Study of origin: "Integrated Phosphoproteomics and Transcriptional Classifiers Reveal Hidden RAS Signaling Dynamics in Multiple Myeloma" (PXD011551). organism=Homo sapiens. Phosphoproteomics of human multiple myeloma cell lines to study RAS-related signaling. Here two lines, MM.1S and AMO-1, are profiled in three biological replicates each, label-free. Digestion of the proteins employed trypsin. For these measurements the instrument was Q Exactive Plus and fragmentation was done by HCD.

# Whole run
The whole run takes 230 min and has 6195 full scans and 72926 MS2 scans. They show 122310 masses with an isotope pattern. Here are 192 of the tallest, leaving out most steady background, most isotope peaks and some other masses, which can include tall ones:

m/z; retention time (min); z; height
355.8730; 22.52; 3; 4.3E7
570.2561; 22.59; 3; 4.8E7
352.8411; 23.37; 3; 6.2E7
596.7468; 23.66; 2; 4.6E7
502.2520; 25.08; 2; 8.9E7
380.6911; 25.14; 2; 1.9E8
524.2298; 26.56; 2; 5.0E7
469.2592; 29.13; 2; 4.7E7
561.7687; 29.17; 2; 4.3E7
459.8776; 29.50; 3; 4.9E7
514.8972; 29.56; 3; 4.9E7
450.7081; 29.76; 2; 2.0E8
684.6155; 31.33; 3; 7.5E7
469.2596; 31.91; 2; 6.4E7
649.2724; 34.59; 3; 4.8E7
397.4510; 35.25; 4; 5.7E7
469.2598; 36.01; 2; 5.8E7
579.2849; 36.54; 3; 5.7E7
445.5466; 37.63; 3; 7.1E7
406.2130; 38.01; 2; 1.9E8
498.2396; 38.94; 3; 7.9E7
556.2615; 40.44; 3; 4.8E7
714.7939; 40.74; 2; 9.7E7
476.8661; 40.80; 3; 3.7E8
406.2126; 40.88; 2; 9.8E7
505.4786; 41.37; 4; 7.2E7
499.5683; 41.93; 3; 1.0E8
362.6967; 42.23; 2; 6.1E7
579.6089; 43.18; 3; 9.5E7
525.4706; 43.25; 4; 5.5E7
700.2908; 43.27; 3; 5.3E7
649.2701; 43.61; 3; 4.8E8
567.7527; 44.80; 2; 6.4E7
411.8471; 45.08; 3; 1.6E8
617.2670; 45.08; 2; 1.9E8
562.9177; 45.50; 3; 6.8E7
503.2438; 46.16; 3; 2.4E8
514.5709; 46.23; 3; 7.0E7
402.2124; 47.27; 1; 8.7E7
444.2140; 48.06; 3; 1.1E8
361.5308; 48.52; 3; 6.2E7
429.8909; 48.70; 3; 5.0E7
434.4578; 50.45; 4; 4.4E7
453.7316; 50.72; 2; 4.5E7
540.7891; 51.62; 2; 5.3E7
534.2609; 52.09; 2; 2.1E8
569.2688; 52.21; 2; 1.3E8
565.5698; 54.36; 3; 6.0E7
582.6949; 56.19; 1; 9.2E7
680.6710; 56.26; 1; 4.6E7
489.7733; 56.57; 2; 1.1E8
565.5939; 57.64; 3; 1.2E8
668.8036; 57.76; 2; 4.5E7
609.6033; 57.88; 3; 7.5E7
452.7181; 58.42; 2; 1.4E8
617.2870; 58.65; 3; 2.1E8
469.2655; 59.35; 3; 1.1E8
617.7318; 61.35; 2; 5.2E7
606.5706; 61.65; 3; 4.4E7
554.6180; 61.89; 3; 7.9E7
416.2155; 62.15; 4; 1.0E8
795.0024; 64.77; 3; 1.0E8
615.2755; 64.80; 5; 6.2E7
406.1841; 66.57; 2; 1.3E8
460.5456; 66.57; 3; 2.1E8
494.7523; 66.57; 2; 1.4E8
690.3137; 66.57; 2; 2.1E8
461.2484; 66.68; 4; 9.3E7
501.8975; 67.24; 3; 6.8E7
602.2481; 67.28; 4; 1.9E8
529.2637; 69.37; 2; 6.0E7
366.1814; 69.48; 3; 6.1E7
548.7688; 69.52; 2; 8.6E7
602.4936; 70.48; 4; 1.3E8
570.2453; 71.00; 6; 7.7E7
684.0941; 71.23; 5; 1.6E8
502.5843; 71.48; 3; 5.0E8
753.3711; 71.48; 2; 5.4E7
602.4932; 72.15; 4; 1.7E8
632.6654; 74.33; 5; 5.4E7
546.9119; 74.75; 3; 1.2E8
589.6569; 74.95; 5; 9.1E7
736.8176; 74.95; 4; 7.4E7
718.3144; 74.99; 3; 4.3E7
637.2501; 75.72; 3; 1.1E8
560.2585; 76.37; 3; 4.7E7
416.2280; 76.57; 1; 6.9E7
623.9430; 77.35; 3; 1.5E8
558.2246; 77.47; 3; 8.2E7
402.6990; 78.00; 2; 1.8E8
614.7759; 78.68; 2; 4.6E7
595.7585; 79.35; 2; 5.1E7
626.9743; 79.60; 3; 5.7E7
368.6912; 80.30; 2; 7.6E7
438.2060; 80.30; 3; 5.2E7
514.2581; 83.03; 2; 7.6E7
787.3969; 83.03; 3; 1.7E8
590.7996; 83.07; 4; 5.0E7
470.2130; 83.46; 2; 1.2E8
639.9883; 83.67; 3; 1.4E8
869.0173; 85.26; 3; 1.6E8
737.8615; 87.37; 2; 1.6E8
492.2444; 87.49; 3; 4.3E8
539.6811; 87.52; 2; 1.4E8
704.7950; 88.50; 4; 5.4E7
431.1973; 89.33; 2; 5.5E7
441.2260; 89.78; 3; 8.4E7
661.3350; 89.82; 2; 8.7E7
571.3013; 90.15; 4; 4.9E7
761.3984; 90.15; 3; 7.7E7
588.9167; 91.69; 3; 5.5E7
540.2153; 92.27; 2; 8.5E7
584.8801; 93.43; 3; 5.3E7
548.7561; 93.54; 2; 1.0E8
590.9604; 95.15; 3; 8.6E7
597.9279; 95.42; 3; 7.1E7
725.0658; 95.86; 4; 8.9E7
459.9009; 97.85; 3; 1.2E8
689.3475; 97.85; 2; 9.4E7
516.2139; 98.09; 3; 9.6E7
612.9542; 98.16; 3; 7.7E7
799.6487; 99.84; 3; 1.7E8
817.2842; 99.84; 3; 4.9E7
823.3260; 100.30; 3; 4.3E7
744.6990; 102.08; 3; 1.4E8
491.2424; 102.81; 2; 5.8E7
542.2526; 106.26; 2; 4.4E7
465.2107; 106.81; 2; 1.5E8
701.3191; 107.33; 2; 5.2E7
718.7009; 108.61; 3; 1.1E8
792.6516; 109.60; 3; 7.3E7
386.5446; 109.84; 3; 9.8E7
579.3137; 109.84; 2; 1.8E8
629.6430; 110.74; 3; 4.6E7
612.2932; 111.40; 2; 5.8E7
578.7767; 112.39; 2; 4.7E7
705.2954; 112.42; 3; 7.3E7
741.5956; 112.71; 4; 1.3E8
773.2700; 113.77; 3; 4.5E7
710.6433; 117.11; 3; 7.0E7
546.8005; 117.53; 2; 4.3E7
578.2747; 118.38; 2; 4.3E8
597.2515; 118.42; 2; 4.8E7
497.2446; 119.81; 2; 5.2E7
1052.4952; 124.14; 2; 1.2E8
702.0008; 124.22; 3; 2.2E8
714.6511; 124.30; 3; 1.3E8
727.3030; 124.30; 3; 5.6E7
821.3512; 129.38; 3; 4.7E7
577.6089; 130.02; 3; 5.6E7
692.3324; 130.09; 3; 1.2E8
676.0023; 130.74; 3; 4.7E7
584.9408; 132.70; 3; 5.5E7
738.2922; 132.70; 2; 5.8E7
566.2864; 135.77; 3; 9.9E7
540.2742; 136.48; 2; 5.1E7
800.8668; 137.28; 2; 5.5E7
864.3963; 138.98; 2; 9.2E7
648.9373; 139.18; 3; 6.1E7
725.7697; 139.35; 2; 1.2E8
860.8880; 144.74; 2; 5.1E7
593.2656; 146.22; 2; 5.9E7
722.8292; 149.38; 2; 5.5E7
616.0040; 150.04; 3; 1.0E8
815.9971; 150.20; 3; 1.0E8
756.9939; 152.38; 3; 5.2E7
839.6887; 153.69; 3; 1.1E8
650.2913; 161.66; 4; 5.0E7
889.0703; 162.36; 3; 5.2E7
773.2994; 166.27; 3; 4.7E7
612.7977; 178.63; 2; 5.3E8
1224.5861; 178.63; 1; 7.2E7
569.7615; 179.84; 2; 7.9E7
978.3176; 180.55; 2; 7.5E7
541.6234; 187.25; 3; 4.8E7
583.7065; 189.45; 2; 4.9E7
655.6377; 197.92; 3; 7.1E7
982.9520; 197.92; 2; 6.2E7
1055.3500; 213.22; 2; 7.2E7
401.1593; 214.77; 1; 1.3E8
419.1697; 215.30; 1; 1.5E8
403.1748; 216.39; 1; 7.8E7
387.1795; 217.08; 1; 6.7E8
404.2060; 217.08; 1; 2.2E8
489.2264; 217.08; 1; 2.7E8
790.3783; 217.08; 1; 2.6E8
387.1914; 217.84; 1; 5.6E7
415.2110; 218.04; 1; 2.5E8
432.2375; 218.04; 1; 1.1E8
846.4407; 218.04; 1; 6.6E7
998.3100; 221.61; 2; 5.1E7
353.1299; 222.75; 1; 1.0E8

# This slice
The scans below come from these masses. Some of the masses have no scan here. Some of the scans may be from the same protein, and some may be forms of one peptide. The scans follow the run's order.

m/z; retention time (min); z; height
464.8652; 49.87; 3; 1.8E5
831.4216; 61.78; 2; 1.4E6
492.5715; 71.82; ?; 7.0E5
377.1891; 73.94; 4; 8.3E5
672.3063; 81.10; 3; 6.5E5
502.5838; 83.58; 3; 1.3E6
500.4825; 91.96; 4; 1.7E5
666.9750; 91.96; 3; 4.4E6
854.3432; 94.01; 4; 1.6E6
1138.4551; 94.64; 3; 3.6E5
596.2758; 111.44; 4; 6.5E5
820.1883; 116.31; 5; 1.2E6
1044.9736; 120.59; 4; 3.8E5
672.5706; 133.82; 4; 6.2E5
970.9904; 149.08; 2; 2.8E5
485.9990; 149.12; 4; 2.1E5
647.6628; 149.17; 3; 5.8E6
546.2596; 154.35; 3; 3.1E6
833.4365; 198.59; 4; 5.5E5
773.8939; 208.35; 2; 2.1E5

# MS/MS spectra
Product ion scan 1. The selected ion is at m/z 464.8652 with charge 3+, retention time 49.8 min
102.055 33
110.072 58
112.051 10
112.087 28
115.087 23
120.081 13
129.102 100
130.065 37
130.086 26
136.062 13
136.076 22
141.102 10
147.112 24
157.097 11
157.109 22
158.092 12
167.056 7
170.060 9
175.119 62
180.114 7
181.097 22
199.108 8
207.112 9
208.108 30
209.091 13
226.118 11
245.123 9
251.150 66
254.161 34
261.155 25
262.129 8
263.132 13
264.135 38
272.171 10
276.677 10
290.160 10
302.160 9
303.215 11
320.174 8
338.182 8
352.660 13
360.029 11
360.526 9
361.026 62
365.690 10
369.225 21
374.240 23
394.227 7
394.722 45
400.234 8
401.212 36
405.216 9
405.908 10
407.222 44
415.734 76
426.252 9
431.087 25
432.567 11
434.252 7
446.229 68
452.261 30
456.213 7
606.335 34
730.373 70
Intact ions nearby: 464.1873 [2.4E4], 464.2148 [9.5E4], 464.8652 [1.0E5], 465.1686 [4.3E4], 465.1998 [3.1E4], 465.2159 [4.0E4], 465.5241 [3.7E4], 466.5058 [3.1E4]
Call: HLS(ph)QEDNDLNK
Estimated confidence: good, 90%
Protein: Coiled-coil domain-containing protein 82 (CCDC82, Q8N4S0)
Annotated peaks:
102.055 → immonium E
110.072 → immonium H
129.102 → y1-H2O
130.086 → y1-NH3
147.112 → y1
251.150 → b2
261.155 → y2
302.160 → y5++
320.174 → b3-H3PO4
374.240 → y3

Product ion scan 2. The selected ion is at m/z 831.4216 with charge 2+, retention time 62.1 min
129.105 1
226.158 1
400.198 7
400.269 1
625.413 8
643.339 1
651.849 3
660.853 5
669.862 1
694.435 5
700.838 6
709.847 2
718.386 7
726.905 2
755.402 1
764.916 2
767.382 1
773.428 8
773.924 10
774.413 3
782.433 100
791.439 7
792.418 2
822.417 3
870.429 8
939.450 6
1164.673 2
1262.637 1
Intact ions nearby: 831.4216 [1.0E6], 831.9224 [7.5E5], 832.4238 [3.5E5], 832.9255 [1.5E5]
Call: RAGDLLEDS(ph)PKRPK
Estimated confidence: good, 90%
Protein: Hepatoma-derived growth factor (HDGF, P51858)
Annotated peaks:
400.198 → b4
400.269 → y3
625.413 → y5
660.853 → b12-H3PO4++
694.435 → y6-H3PO4
700.838 → b12-H2O++
709.847 → b12++
755.402 → b7
774.413 → y6-H2O
782.433 → parent-H3PO4++
792.418 → y6
822.417 → parent-H2O++
870.429 → b8
939.450 → b9-H3PO4
1164.673 → y10-H3PO4
1262.637 → y10

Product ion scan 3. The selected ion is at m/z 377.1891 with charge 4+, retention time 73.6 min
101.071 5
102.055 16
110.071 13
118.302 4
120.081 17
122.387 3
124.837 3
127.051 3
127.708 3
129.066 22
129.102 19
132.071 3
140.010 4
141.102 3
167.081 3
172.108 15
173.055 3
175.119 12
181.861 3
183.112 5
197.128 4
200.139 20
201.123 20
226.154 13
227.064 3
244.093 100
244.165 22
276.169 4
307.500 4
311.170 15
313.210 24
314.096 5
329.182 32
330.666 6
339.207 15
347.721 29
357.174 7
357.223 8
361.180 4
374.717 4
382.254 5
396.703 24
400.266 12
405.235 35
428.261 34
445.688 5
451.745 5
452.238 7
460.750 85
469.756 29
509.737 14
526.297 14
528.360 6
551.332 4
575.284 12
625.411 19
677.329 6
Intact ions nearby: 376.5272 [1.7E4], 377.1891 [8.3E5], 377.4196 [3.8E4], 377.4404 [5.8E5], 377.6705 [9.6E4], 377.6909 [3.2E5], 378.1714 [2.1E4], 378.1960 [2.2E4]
Against scan 2, this peptide measures about 156.10 Da lighter. Shared peaks include that scan's y3 and y5. Moved by the same mass: scan 2's b4 to 244.093 (b3 here).
Call: AGDLLEDS(ph)PKRPK
Estimated confidence: firm, 99%
Protein: Hepatoma-derived growth factor (HDGF, P51858)
Annotated peaks:
101.071 → a2
102.055 → immonium E
129.066 → b2
129.102 → y1-H2O
173.055 → int GD
226.154 → y2-H2O
244.093 → b3
244.165 → y2
313.210 → y5++
329.182 → a4
347.721 → y6-H3PO4++
357.174 → b4
382.254 → y3-H2O
396.703 → y6++
400.266 → y3
405.235 → y7-H3PO4++
469.756 → y8-H3PO4++
509.737 → y8-H2O++
526.297 → y9-H3PO4++
528.360 → y4
575.284 → y9++
625.411 → y5

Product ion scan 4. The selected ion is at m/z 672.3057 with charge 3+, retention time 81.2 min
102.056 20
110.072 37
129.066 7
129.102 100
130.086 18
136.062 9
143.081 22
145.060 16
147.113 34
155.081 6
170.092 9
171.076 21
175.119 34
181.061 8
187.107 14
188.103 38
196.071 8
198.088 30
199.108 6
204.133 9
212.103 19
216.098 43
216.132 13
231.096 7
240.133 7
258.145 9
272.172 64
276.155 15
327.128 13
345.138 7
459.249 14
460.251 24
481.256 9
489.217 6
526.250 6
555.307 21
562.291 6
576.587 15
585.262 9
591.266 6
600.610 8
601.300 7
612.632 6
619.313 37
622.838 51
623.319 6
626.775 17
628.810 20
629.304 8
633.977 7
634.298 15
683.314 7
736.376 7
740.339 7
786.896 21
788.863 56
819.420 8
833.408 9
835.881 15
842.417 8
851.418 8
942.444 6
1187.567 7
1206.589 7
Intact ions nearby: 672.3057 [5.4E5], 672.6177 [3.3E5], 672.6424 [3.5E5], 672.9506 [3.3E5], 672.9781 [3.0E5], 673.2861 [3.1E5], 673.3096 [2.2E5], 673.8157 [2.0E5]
Call: NTETSKS(ph)PEKDVPM(ox)VEK
Estimated confidence: firm, 98%
Protein: Isoform 2 of AP-3 complex subunit delta-1 (AP3D1, O14617-2) (or a close relative)
Annotated peaks:
102.056 → immonium E
129.102 → y1-H2O
130.086 → y1-NH3
147.113 → y1
188.103 → a2
198.088 → b2-H2O
216.098 → b2
258.145 → y2-H2O
276.155 → y2
327.128 → b3-H2O
345.138 → b3
481.256 → y8++
600.610 → y15+++
601.300 → y5-H2O
619.313 → y5
628.810 → y11-H3PO4++
736.376 → y13-H3PO4++
786.896 → y14-H3PO4++
833.408 → y7
835.881 → y14++
851.418 → y15-H3PO4++

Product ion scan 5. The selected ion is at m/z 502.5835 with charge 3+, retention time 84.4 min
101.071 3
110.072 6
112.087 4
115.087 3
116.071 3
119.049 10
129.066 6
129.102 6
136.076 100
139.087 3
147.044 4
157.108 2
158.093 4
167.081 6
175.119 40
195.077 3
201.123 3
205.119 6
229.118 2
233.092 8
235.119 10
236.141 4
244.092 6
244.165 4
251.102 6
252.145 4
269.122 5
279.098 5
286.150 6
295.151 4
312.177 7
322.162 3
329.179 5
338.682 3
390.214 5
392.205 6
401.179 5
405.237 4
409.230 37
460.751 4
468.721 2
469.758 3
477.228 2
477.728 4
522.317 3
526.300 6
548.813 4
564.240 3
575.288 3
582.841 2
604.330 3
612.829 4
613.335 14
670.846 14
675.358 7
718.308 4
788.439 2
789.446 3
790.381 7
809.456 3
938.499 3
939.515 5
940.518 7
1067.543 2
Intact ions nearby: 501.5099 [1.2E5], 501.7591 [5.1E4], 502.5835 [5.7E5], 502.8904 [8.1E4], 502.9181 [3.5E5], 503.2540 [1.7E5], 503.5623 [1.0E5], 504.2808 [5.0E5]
The same neutral mass as scan 3, at another charge, but 11 min later. Shared peaks include that scan's b2, b3, y2 and y9++.
Call: AGDLLEDS(ph)PKRPK
Estimated confidence: good, 90%
Protein: Hepatoma-derived growth factor (HDGF, P51858)
Annotated peaks:
101.071 → a2
112.087 → immonium R-NH3
129.066 → b2
129.102 → y1-H2O
244.092 → b3
244.165 → y2
405.237 → y7-H3PO4++
469.758 → y8-H3PO4++
526.300 → y9-H3PO4++
575.288 → y9++
582.841 → y10-H3PO4++
809.456 → y7-H3PO4
938.499 → y8-H3PO4

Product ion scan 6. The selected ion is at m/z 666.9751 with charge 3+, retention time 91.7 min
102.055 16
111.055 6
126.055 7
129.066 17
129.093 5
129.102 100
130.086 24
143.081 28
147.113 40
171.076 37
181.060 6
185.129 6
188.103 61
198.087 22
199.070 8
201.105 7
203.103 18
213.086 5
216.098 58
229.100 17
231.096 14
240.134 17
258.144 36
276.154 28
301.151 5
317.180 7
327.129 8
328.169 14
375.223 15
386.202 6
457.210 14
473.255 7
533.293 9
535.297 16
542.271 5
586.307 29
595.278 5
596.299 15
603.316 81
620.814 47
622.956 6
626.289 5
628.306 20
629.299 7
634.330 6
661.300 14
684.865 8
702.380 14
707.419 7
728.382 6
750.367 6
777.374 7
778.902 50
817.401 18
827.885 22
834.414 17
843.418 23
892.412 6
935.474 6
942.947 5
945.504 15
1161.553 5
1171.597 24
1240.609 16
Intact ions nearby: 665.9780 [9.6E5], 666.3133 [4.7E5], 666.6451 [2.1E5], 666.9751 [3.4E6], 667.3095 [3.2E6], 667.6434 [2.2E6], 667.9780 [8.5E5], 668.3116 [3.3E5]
Relative to scan 4, this peptide measures about 15.99 Da lighter. Shared peaks include scan 4's b2, y1 and y2. Shifted by that mass, divided by the ion's charge: scan 4's y5 to 603.316, y7 to 817.401, y8++ to 473.255, y14++ to 827.885, y15+++ to 595.278.
Call: NTETSKS(ph)PEKDVPMVEK
Estimated confidence: firm, 99%
Protein: Isoform 2 of AP-3 complex subunit delta-1 (AP3D1, O14617-2) (or a close relative)
Annotated peaks:
102.055 → immonium E
129.102 → y1-H2O
130.086 → y1-NH3
147.113 → y1
188.103 → a2
198.087 → b2-H2O
199.070 → b2-NH3
201.105 → int PM-CO
203.103 → int TE-CO
213.086 → int TE-H2O
216.098 → b2
229.100 → int PM
231.096 → int TE
258.144 → y2-H2O
276.154 → y2
317.180 → int TSK
327.129 → b3-H2O
328.169 → int VPM
375.223 → y3
457.210 → int PMVE
473.255 → y8++
586.307 → y10++
595.278 → y15+++
603.316 → y5
620.814 → y11-H3PO4++
661.300 → parent-NH3+++
684.865 → y12-H3PO4++
702.380 → y6
728.382 → y13-H3PO4++
777.374 → y13++
778.902 → y14-H3PO4++
817.401 → y7
827.885 → y14++
843.418 → y15-H3PO4++
892.412 → y15++
942.947 → y16++
945.504 → y8
1171.597 → y10
1240.609 → y11-H3PO4

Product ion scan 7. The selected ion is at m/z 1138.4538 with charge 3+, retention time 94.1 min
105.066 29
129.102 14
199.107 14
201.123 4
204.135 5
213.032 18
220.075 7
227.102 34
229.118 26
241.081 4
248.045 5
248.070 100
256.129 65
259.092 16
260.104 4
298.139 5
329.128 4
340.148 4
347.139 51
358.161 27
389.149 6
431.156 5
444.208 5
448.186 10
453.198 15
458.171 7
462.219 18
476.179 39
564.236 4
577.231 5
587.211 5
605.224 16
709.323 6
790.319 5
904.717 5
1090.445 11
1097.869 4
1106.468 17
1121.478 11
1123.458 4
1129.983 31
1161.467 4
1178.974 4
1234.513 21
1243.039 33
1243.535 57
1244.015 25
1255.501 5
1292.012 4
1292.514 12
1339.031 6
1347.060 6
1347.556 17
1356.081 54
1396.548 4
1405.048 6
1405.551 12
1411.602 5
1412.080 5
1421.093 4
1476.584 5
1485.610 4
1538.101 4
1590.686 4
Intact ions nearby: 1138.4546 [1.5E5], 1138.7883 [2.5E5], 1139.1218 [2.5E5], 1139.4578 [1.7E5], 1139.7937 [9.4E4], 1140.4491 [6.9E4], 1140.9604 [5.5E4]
Call: SC(cam)VEEPEPEPEAAEGDGDKKGNAEGS(ph)SDEEGK
Estimated confidence: tentative, 60%
Alternatives: SC(cam)VEEPEPEPEAAEGDGDKKGNAEGSS(ph)DEEGK [speculative, 30%]
Localization is not certain.
Protein: Hepatoma-derived growth factor (HDGF, P51858)
Annotated peaks for the leading candidate:
129.102 → y1-H2O
199.107 → int EP-CO
201.123 → int VE-CO
204.135 → y2
220.075 → a2
227.102 → int EP
229.118 → int VE
241.081 → int EE-H2O
248.070 → b2
259.092 → int EE
260.104 → int C(cam)V
298.139 → int PEA
329.128 → b3-H2O
340.148 → int VEE-H2O
347.139 → b3
358.161 → int VEE
389.149 → int C(cam)VE
444.208 → y4-H2O
448.186 → a4
453.198 → int EPEP
458.171 → b4-H2O
462.219 → y4
476.179 → b4
577.231 → a5
587.211 → b5-H2O
605.224 → b5
709.323 → y14-H3PO4++
790.319 → y8-H3PO4
1106.468 → b21++
1129.983 → y23-H3PO4++
1161.467 → y12-H3PO4
1178.974 → y23++
1243.039 → y25-H3PO4++
1243.535 → y25-H3PO4++ 13C
1292.012 → y25++
1356.081 → y27-H3PO4++
1396.548 → y27-NH3++
1476.584 → b28++

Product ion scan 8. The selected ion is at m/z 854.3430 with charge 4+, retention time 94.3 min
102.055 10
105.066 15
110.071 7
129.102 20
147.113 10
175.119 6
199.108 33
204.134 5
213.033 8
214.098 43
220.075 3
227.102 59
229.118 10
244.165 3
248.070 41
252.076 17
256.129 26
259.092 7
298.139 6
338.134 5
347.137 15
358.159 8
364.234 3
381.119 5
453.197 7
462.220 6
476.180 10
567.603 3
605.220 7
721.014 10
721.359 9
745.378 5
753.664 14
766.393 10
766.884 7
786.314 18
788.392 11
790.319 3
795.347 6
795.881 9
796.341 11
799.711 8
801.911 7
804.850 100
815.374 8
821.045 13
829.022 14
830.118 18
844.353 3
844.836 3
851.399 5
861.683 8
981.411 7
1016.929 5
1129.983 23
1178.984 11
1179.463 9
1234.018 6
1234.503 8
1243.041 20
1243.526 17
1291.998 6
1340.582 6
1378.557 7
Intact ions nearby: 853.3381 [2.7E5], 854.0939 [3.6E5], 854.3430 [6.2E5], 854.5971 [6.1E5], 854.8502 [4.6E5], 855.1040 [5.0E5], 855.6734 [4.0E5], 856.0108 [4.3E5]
Call: SC(cam)VEEPEPEPEAAEGDGDKKGNAEGS(ph)SDEEGK via the M+1 peak
Estimated confidence: tentative, 50%
Alternatives: SC(cam)VEEPEPEPEAAEGDGDKKGNAEGSS(ph)DEEGK via the M+1 peak [tentative, 40%]
Localization is not certain.
Protein: Hepatoma-derived growth factor (HDGF, P51858)
Annotated peaks for the leading candidate:
102.055 → immonium E
129.102 → y1-H2O
147.113 → y1
204.134 → y2
220.075 → a2
248.070 → b2
298.139 → int PEA
347.137 → b3
358.159 → int VEE
453.197 → int EPEP
462.220 → y4
476.180 → b4
605.220 → b5
786.314 → y23+++
790.319 → y8-H3PO4
795.347 → y16-H3PO4++
844.353 → y16++
861.683 → b25+++
981.411 → y20-H3PO4++
1016.929 → y21-H3PO4++
1129.983 → y23-H3PO4++
1178.984 → y23++
1234.503 → y24-H2O++
1243.041 → y25-H3PO4++
1291.998 → y25++

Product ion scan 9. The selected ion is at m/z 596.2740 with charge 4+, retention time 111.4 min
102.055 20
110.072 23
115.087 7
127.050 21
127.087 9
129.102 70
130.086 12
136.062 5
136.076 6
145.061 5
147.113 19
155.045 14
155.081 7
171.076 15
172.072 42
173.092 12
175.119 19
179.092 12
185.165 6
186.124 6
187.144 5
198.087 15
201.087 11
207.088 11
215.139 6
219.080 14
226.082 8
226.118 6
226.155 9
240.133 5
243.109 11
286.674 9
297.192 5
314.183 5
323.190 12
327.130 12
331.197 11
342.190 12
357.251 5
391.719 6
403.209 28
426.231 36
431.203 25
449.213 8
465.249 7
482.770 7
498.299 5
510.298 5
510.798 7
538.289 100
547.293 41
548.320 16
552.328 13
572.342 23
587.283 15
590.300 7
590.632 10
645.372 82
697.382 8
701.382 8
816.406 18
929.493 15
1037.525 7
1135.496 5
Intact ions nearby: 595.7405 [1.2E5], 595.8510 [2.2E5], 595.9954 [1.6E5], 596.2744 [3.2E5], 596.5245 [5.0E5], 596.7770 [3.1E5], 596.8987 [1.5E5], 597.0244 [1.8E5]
Call: GNAEGS(ph)SDEEGKLVIDEPAKEK
Estimated confidence: tentative, 45%
Alternatives: GNAEGSS(ph)DEEGKLVIDEPAKEK [tentative, 40%]
Localization is not certain.
Protein: Hepatoma-derived growth factor (HDGF, P51858)
Annotated peaks for the leading candidate:
102.055 → immonium E
129.102 → y1-H2O
130.086 → y1-NH3
147.113 → y1
155.045 → b2-NH3
172.072 → b2
226.082 → b3-NH3
243.109 → b3
286.674 → y5++
342.190 → y6-H2O++
465.249 → y8++
572.342 → y5
701.382 → y6
816.406 → y7
929.493 → y8

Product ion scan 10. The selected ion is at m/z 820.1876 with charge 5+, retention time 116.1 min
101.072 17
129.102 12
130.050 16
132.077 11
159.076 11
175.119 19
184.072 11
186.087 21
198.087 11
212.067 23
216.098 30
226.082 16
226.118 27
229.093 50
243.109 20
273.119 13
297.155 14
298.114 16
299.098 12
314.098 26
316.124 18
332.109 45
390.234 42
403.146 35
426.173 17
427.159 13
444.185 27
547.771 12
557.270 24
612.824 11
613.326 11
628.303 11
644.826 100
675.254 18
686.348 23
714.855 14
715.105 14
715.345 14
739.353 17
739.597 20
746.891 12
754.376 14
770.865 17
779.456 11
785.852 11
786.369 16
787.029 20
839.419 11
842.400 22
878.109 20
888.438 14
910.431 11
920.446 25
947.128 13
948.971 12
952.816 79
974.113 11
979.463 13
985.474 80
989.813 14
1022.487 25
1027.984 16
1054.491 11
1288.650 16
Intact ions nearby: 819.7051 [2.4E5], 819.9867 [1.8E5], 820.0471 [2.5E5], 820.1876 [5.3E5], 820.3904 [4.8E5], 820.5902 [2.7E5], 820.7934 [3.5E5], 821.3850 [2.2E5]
Call: NNSQIASGQNQPQAAAGSHQLSMGQPHNAAGPS(ph)PHTLRR via the M+1 peak
Estimated confidence: tentative, 40%
Alternatives: NNSQIASGQNQPQAAAGSHQLSMGQ(deam)PHNAAGPS(ph)PHTLRR [speculative, 15%]; NNSQIASGQNQPQAAAGSHQLSMGQPHN(deam)AAGPS(ph)PHTLRR [speculative, 10%]; NNSQIASGQN(deam)QPQAAAGSHQLSMGQPHNAAGPS(ph)PHTLRR [speculative, 5%]
The extra dalton could be deamidation or an isotope peak.
Protein: Rho GTPase-activating protein 17 (ARHGAP17, Q68EM7), if the peptide is right
Annotated peaks for the leading candidate:
101.072 → immonium Q
175.119 → y1
198.087 → int ASG-H2O
212.067 → b2-NH3
216.098 → int ASG
226.118 → int AGP
229.093 → b2
273.119 → int SGQ
297.155 → int PQA
298.114 → b3-H2O
299.098 → b3-NH3
316.124 → b3
390.234 → y6++
426.173 → b4-H2O
427.159 → b4-NH3
444.185 → b4
557.270 → b5
628.303 → b6
715.345 → b7
746.891 → y14-H3PO4++
779.456 → y6
888.438 → y16++
910.431 → y26+++
985.474 → y28+++

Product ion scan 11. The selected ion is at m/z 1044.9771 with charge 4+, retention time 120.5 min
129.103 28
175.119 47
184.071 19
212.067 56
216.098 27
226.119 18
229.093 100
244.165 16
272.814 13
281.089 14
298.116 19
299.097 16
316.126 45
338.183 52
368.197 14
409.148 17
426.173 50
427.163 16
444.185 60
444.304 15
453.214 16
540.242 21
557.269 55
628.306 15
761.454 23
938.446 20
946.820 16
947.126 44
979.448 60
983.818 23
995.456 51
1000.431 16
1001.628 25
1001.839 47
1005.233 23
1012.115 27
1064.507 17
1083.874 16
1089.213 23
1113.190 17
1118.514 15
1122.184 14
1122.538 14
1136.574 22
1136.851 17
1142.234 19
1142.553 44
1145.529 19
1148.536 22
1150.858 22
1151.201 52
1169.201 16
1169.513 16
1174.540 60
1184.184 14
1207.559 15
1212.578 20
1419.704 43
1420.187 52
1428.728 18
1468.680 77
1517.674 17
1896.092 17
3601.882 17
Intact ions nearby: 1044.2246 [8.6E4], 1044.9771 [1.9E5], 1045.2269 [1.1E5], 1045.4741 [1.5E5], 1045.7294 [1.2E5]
Call: NNSQIASGQNQPQAAAGSHQLSMGQPHNAAGPS(ph)PHT(ph)LRR via the M+1 peak
Estimated confidence: tentative, 40%
Alternatives: NNSQIASGQNQPQAAAGSHQLS(ph)MGQPHNAAGPSPHT(ph)LRR via the M+1 peak [speculative, 10%]; NNSQIASGQNQPQAAAGSHQLS(ph)MGQPHNAAGPS(ph)PHTLRR via the M+1 peak [speculative, 10%]; NNSQIASGQNQPQAAAGS(ph)HQLSMGQPHNAAGPSPHT(ph)LRR via the M+1 peak [speculative, 10%]
Localization is not certain.
Protein: Rho GTPase-activating protein 17 (ARHGAP17, Q68EM7), if the peptide is right
Annotated peaks for the leading candidate:
175.119 → y1
212.067 → b2-NH3
216.098 → int SQ
226.119 → int QP
229.093 → b2
298.116 → b3-H2O
299.097 → b3-NH3
316.126 → b3
426.173 → b4-H2O
427.163 → b4-NH3
444.185 → b4
444.304 → y3
540.242 → b5-NH3
557.269 → b5
628.306 → b6
761.454 → y6-H3PO4
995.456 → b20++
1012.115 → y28+++
1420.187 → y27-H3PO4++
1468.680 → y28-H3PO4++
1517.674 → y28++

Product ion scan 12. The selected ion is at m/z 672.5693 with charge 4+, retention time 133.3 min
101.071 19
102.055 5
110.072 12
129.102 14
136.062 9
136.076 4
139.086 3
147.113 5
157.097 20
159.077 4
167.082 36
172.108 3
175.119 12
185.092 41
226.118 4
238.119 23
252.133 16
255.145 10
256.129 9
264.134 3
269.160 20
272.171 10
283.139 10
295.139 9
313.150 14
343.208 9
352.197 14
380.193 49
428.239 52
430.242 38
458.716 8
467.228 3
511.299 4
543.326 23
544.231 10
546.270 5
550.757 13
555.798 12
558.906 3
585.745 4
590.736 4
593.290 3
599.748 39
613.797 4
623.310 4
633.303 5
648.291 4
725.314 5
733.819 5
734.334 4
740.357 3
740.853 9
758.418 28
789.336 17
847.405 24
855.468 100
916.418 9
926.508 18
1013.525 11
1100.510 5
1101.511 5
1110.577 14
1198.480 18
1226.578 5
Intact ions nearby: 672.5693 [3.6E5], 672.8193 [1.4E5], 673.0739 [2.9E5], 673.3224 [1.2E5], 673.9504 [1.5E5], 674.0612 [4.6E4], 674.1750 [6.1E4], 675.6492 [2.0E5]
Call: SPS(ph)PPTQHTGQPPGQPSAPSQLSAPR
Estimated confidence: tentative, 60%
Alternatives: SPSPPTQHT(ph)GQPPGQPSAPSQLSAPR [speculative, 20%]; SPSPPT(ph)QHTGQPPGQPSAPSQLSAPR [speculative, 15%]; S(ph)PSPPTQHTGQPPGQPSAPSQLSAPR [speculative, 5%]
Localization is not certain.
Protein: Rho GTPase-activating protein 17 (ARHGAP17, Q68EM7)
Annotated peaks for the leading candidate:
101.071 → immonium Q
110.072 → immonium H
157.097 → a2
159.077 → int TG
167.082 → b2-H2O
172.108 → y3++
175.119 → y1
185.092 → b2
226.118 → int QP
238.119 → int PSA-H2O
252.133 → int PPG
255.145 → y2-NH3
256.129 → int PSA
272.171 → y2
283.139 → int GQP
295.139 → int QPS-H2O
313.150 → int QPS
343.208 → y3
380.193 → int GQPP
428.239 → y8++
430.242 → y4
467.228 → int PGQPS
543.326 → y5
550.757 → b11-H3PO4++
555.798 → y11++
590.736 → b11-H2O++
599.748 → b11++
725.314 → b14++
740.357 → b15-H3PO4++
758.418 → y7
789.336 → b15++
855.468 → y8
926.508 → y9
1013.525 → y10
1100.510 → b11-H3PO4
1101.511 → b11-H3PO4 13C
1110.577 → y11
1198.480 → b11

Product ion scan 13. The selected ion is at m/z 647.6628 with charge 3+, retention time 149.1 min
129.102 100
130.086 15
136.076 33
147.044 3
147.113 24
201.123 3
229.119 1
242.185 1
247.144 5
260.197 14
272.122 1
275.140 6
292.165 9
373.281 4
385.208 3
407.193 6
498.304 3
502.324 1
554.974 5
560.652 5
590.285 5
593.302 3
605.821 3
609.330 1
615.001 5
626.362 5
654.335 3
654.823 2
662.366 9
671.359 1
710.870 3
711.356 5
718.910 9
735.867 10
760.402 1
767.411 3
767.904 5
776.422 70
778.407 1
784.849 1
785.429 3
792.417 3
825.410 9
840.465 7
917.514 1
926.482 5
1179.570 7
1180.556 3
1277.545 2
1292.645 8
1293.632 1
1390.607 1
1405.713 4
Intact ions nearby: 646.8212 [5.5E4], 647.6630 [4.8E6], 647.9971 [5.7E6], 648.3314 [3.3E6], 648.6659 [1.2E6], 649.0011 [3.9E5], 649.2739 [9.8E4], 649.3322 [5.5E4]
Call: YKDIIRQPS(ph)EEEIIK
Estimated confidence: firm, 99%
Protein: Astrocytic phosphoprotein PEA-15 (PEA15, Q15121)
Annotated peaks:
129.102 → y1-H2O
130.086 → y1-NH3
136.076 → immonium Y
147.113 → y1
201.123 → int DI-CO
229.119 → int DI
242.185 → y2-H2O
260.197 → y2
275.140 → b2-NH3
292.165 → b2
373.281 → y3
407.193 → b3
498.304 → int DIIR
502.324 → y4
605.821 → y10-H3PO4++
615.001 → parent-H3PO4+++
662.366 → y11-H3PO4++
711.356 → y11++
718.910 → y12-H3PO4++
735.867 → b12-H3PO4++
760.402 → y6
767.904 → y12++
776.422 → y13-H3PO4++
784.849 → b12++
825.410 → y13++
840.465 → y14-H3PO4++
917.514 → b7
926.482 → y8-H3PO4

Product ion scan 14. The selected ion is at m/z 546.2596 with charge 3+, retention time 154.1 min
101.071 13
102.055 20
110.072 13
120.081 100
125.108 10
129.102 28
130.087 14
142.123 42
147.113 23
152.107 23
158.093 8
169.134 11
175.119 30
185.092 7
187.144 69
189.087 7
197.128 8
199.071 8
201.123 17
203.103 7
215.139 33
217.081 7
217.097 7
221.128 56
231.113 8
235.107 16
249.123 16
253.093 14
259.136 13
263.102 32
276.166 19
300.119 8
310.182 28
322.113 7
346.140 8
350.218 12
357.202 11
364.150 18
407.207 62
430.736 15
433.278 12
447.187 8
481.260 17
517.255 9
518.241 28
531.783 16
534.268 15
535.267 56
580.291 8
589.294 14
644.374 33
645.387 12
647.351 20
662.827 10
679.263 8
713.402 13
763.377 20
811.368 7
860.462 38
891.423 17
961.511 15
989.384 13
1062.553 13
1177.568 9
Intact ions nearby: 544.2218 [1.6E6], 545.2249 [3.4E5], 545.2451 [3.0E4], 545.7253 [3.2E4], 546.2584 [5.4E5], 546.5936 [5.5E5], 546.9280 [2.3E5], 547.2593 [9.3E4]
Call: LTFDTTFS(ph)PNTGKK
Estimated confidence: firm, 99%
Protein: Non-selective voltage-gated ion channel VDAC2 (VDAC2, P45880)
Annotated peaks:
120.081 → immonium F
129.102 → y1-H2O
130.087 → y1-NH3
147.113 → y1
187.144 → a2
197.128 → b2-H2O
215.139 → b2
346.140 → int TFD-H2O
357.202 → y7-H3PO4++
364.150 → int TFD
430.736 → y8-H3PO4++
433.278 → y4
481.260 → y9-H3PO4++
531.783 → y10-H3PO4++
589.294 → y11-H3PO4++
644.374 → y6
662.827 → y12-H3PO4++
713.402 → y7-H3PO4
811.368 → y7
860.462 → y8-H3PO4
961.511 → y9-H3PO4
1062.553 → y10-H3PO4

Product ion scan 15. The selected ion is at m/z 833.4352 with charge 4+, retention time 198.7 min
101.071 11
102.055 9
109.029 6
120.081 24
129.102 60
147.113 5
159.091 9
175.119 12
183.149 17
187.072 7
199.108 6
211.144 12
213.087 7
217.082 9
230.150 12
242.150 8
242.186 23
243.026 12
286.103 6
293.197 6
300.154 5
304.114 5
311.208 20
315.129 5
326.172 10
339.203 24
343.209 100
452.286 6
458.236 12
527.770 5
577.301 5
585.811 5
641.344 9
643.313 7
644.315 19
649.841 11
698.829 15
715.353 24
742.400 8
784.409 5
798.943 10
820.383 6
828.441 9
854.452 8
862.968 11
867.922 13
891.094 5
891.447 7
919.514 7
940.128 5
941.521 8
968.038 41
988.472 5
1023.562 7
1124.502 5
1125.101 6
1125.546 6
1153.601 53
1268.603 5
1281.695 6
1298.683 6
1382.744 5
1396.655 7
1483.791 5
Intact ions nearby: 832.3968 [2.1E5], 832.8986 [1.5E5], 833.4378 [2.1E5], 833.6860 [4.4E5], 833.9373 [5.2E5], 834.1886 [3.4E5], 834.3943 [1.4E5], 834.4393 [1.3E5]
Call: KLS(ph)PTKEAFGEQPLQLTTKPDLLAWDPAR
Estimated confidence: good, 95%
Protein: E3 SUMO-protein ligase CBX4 (CBX4, O00257)
Annotated peaks:
101.071 → immonium Q
102.055 → immonium E
120.081 → immonium F
159.091 → immonium W
175.119 → y1
183.149 → int PL-CO
187.072 → int GE
199.108 → int PT
211.144 → int PL
213.087 → int PD
230.150 → int TK
242.150 → int LQ
242.186 → b2
311.208 → b3-H3PO4
315.129 → int GEQ
326.172 → int PDL
339.203 → int QPL
343.209 → y3
452.286 → int PLQL
458.236 → y4
577.301 → y10++
585.811 → b11-H3PO4++
644.315 → y5
649.841 → b12-H3PO4++
698.829 → b12++
715.353 → y6
742.400 → y13++
798.943 → y14++
828.441 → y7
854.452 → y15-NH3++
862.968 → y15++
867.922 → b15++
919.514 → y16++
941.521 → y8
968.038 → y17++
1023.562 → y18-NH3++
1125.101 → y20++
1153.601 → y10
1268.603 → b11
1281.695 → y11
1298.683 → y23++
1382.744 → y12
1396.655 → b12
1483.791 → y13

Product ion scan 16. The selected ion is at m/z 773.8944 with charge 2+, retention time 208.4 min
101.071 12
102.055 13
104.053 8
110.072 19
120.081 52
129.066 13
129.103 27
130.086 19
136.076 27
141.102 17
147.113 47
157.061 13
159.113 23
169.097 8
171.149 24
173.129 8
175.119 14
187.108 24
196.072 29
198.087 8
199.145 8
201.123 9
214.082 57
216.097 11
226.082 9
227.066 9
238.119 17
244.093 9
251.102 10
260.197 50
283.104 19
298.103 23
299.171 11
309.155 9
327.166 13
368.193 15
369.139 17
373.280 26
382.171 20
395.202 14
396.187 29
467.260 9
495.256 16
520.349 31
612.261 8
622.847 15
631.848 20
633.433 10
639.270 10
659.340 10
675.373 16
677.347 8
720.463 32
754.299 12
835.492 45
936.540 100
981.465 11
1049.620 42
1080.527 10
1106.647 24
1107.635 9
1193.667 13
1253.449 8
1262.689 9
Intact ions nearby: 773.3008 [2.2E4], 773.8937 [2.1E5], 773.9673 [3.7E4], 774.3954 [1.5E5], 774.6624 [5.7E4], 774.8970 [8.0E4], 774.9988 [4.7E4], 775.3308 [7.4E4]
Call: VSS(ph)SGLTDSLFILK
Estimated confidence: good, 90%
Alternatives: VSSS(ph)GLTDSLFILK [speculative, 5%]
Localization is not certain.
Protein: DENN domain-containing protein 1B (DENND1B, Q6P3S1)
Annotated peaks for the leading candidate:
120.081 → immonium F
129.103 → y1-H2O
130.086 → y1-NH3
147.113 → y1
159.113 → a2
169.097 → b2-H2O
173.129 → int SL-CO
187.108 → b2
201.123 → int SL
260.197 → y2
373.280 → y3
520.349 → y4
631.848 → y12-H3PO4++
633.433 → y5
675.373 → y13-H3PO4++
720.463 → y6
835.492 → y7
936.540 → y8
1049.620 → y9
1106.647 → y10
1193.667 → y11
1262.689 → y12-H3PO4

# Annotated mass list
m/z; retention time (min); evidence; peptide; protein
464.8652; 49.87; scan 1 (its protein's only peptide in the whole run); HLS(ph)QEDNDLNK; CCDC82 (rests on one peptide)
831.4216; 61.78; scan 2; RAGDLLEDS(ph)PKRPK; HDGF
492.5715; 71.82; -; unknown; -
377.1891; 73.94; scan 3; AGDLLEDS(ph)PKRPK; HDGF
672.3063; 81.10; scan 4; NTETSKS(ph)PEKDVPM(ox)VEK; AP3D1 (or a close relative)
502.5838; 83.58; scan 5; AGDLLEDS(ph)PKRPK; HDGF
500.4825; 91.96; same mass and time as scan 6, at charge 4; NTETSKS(ph)PEKDVPMVEK; AP3D1 (or a close relative)
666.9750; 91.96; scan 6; NTETSKS(ph)PEKDVPMVEK; AP3D1 (or a close relative)
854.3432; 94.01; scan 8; SC(cam)VEEPEPEPEAAEGDGDKKGNAEGS(ph)SDEEGK via the M+1 peak (site uncertain); HDGF
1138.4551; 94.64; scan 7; SC(cam)VEEPEPEPEAAEGDGDKKGNAEGS(ph)SDEEGK (site uncertain); HDGF
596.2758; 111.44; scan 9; GNAEGS(ph)SDEEGKLVIDEPAKEK (site uncertain); HDGF
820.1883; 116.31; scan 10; NNSQIASGQNQPQAAAGSHQLSMGQPHNAAGPS(ph)PHTLRR via the M+1 peak (only a guess); ARHGAP17, if the peptide is right
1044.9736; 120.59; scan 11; NNSQIASGQNQPQAAAGSHQLSMGQPHNAAGPS(ph)PHT(ph)LRR via the M+1 peak (only a guess); ARHGAP17, if the peptide is right
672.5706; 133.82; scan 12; SPS(ph)PPTQHTGQPPGQPSAPSQLSAPR (site uncertain); ARHGAP17
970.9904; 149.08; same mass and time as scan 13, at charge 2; YKDIIRQPS(ph)EEEIIK; PEA15
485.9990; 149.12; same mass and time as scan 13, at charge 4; YKDIIRQPS(ph)EEEIIK; PEA15
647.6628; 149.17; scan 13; YKDIIRQPS(ph)EEEIIK; PEA15
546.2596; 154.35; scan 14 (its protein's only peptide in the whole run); LTFDTTFS(ph)PNTGKK; VDAC2 (rests on one peptide)
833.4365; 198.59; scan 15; KLS(ph)PTKEAFGEQPLQLTTKPDLLAWDPAR; CBX4
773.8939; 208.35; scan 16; VSS(ph)SGLTDSLFILK (site uncertain); DENND1B

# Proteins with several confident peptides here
- Scans 2, 3, 5, 7, 8 and 9: 4 peptides of Hepatoma-derived growth factor (HDGF, P51858). These scans cover residues 107-148 and 157-170 of its 240 residues.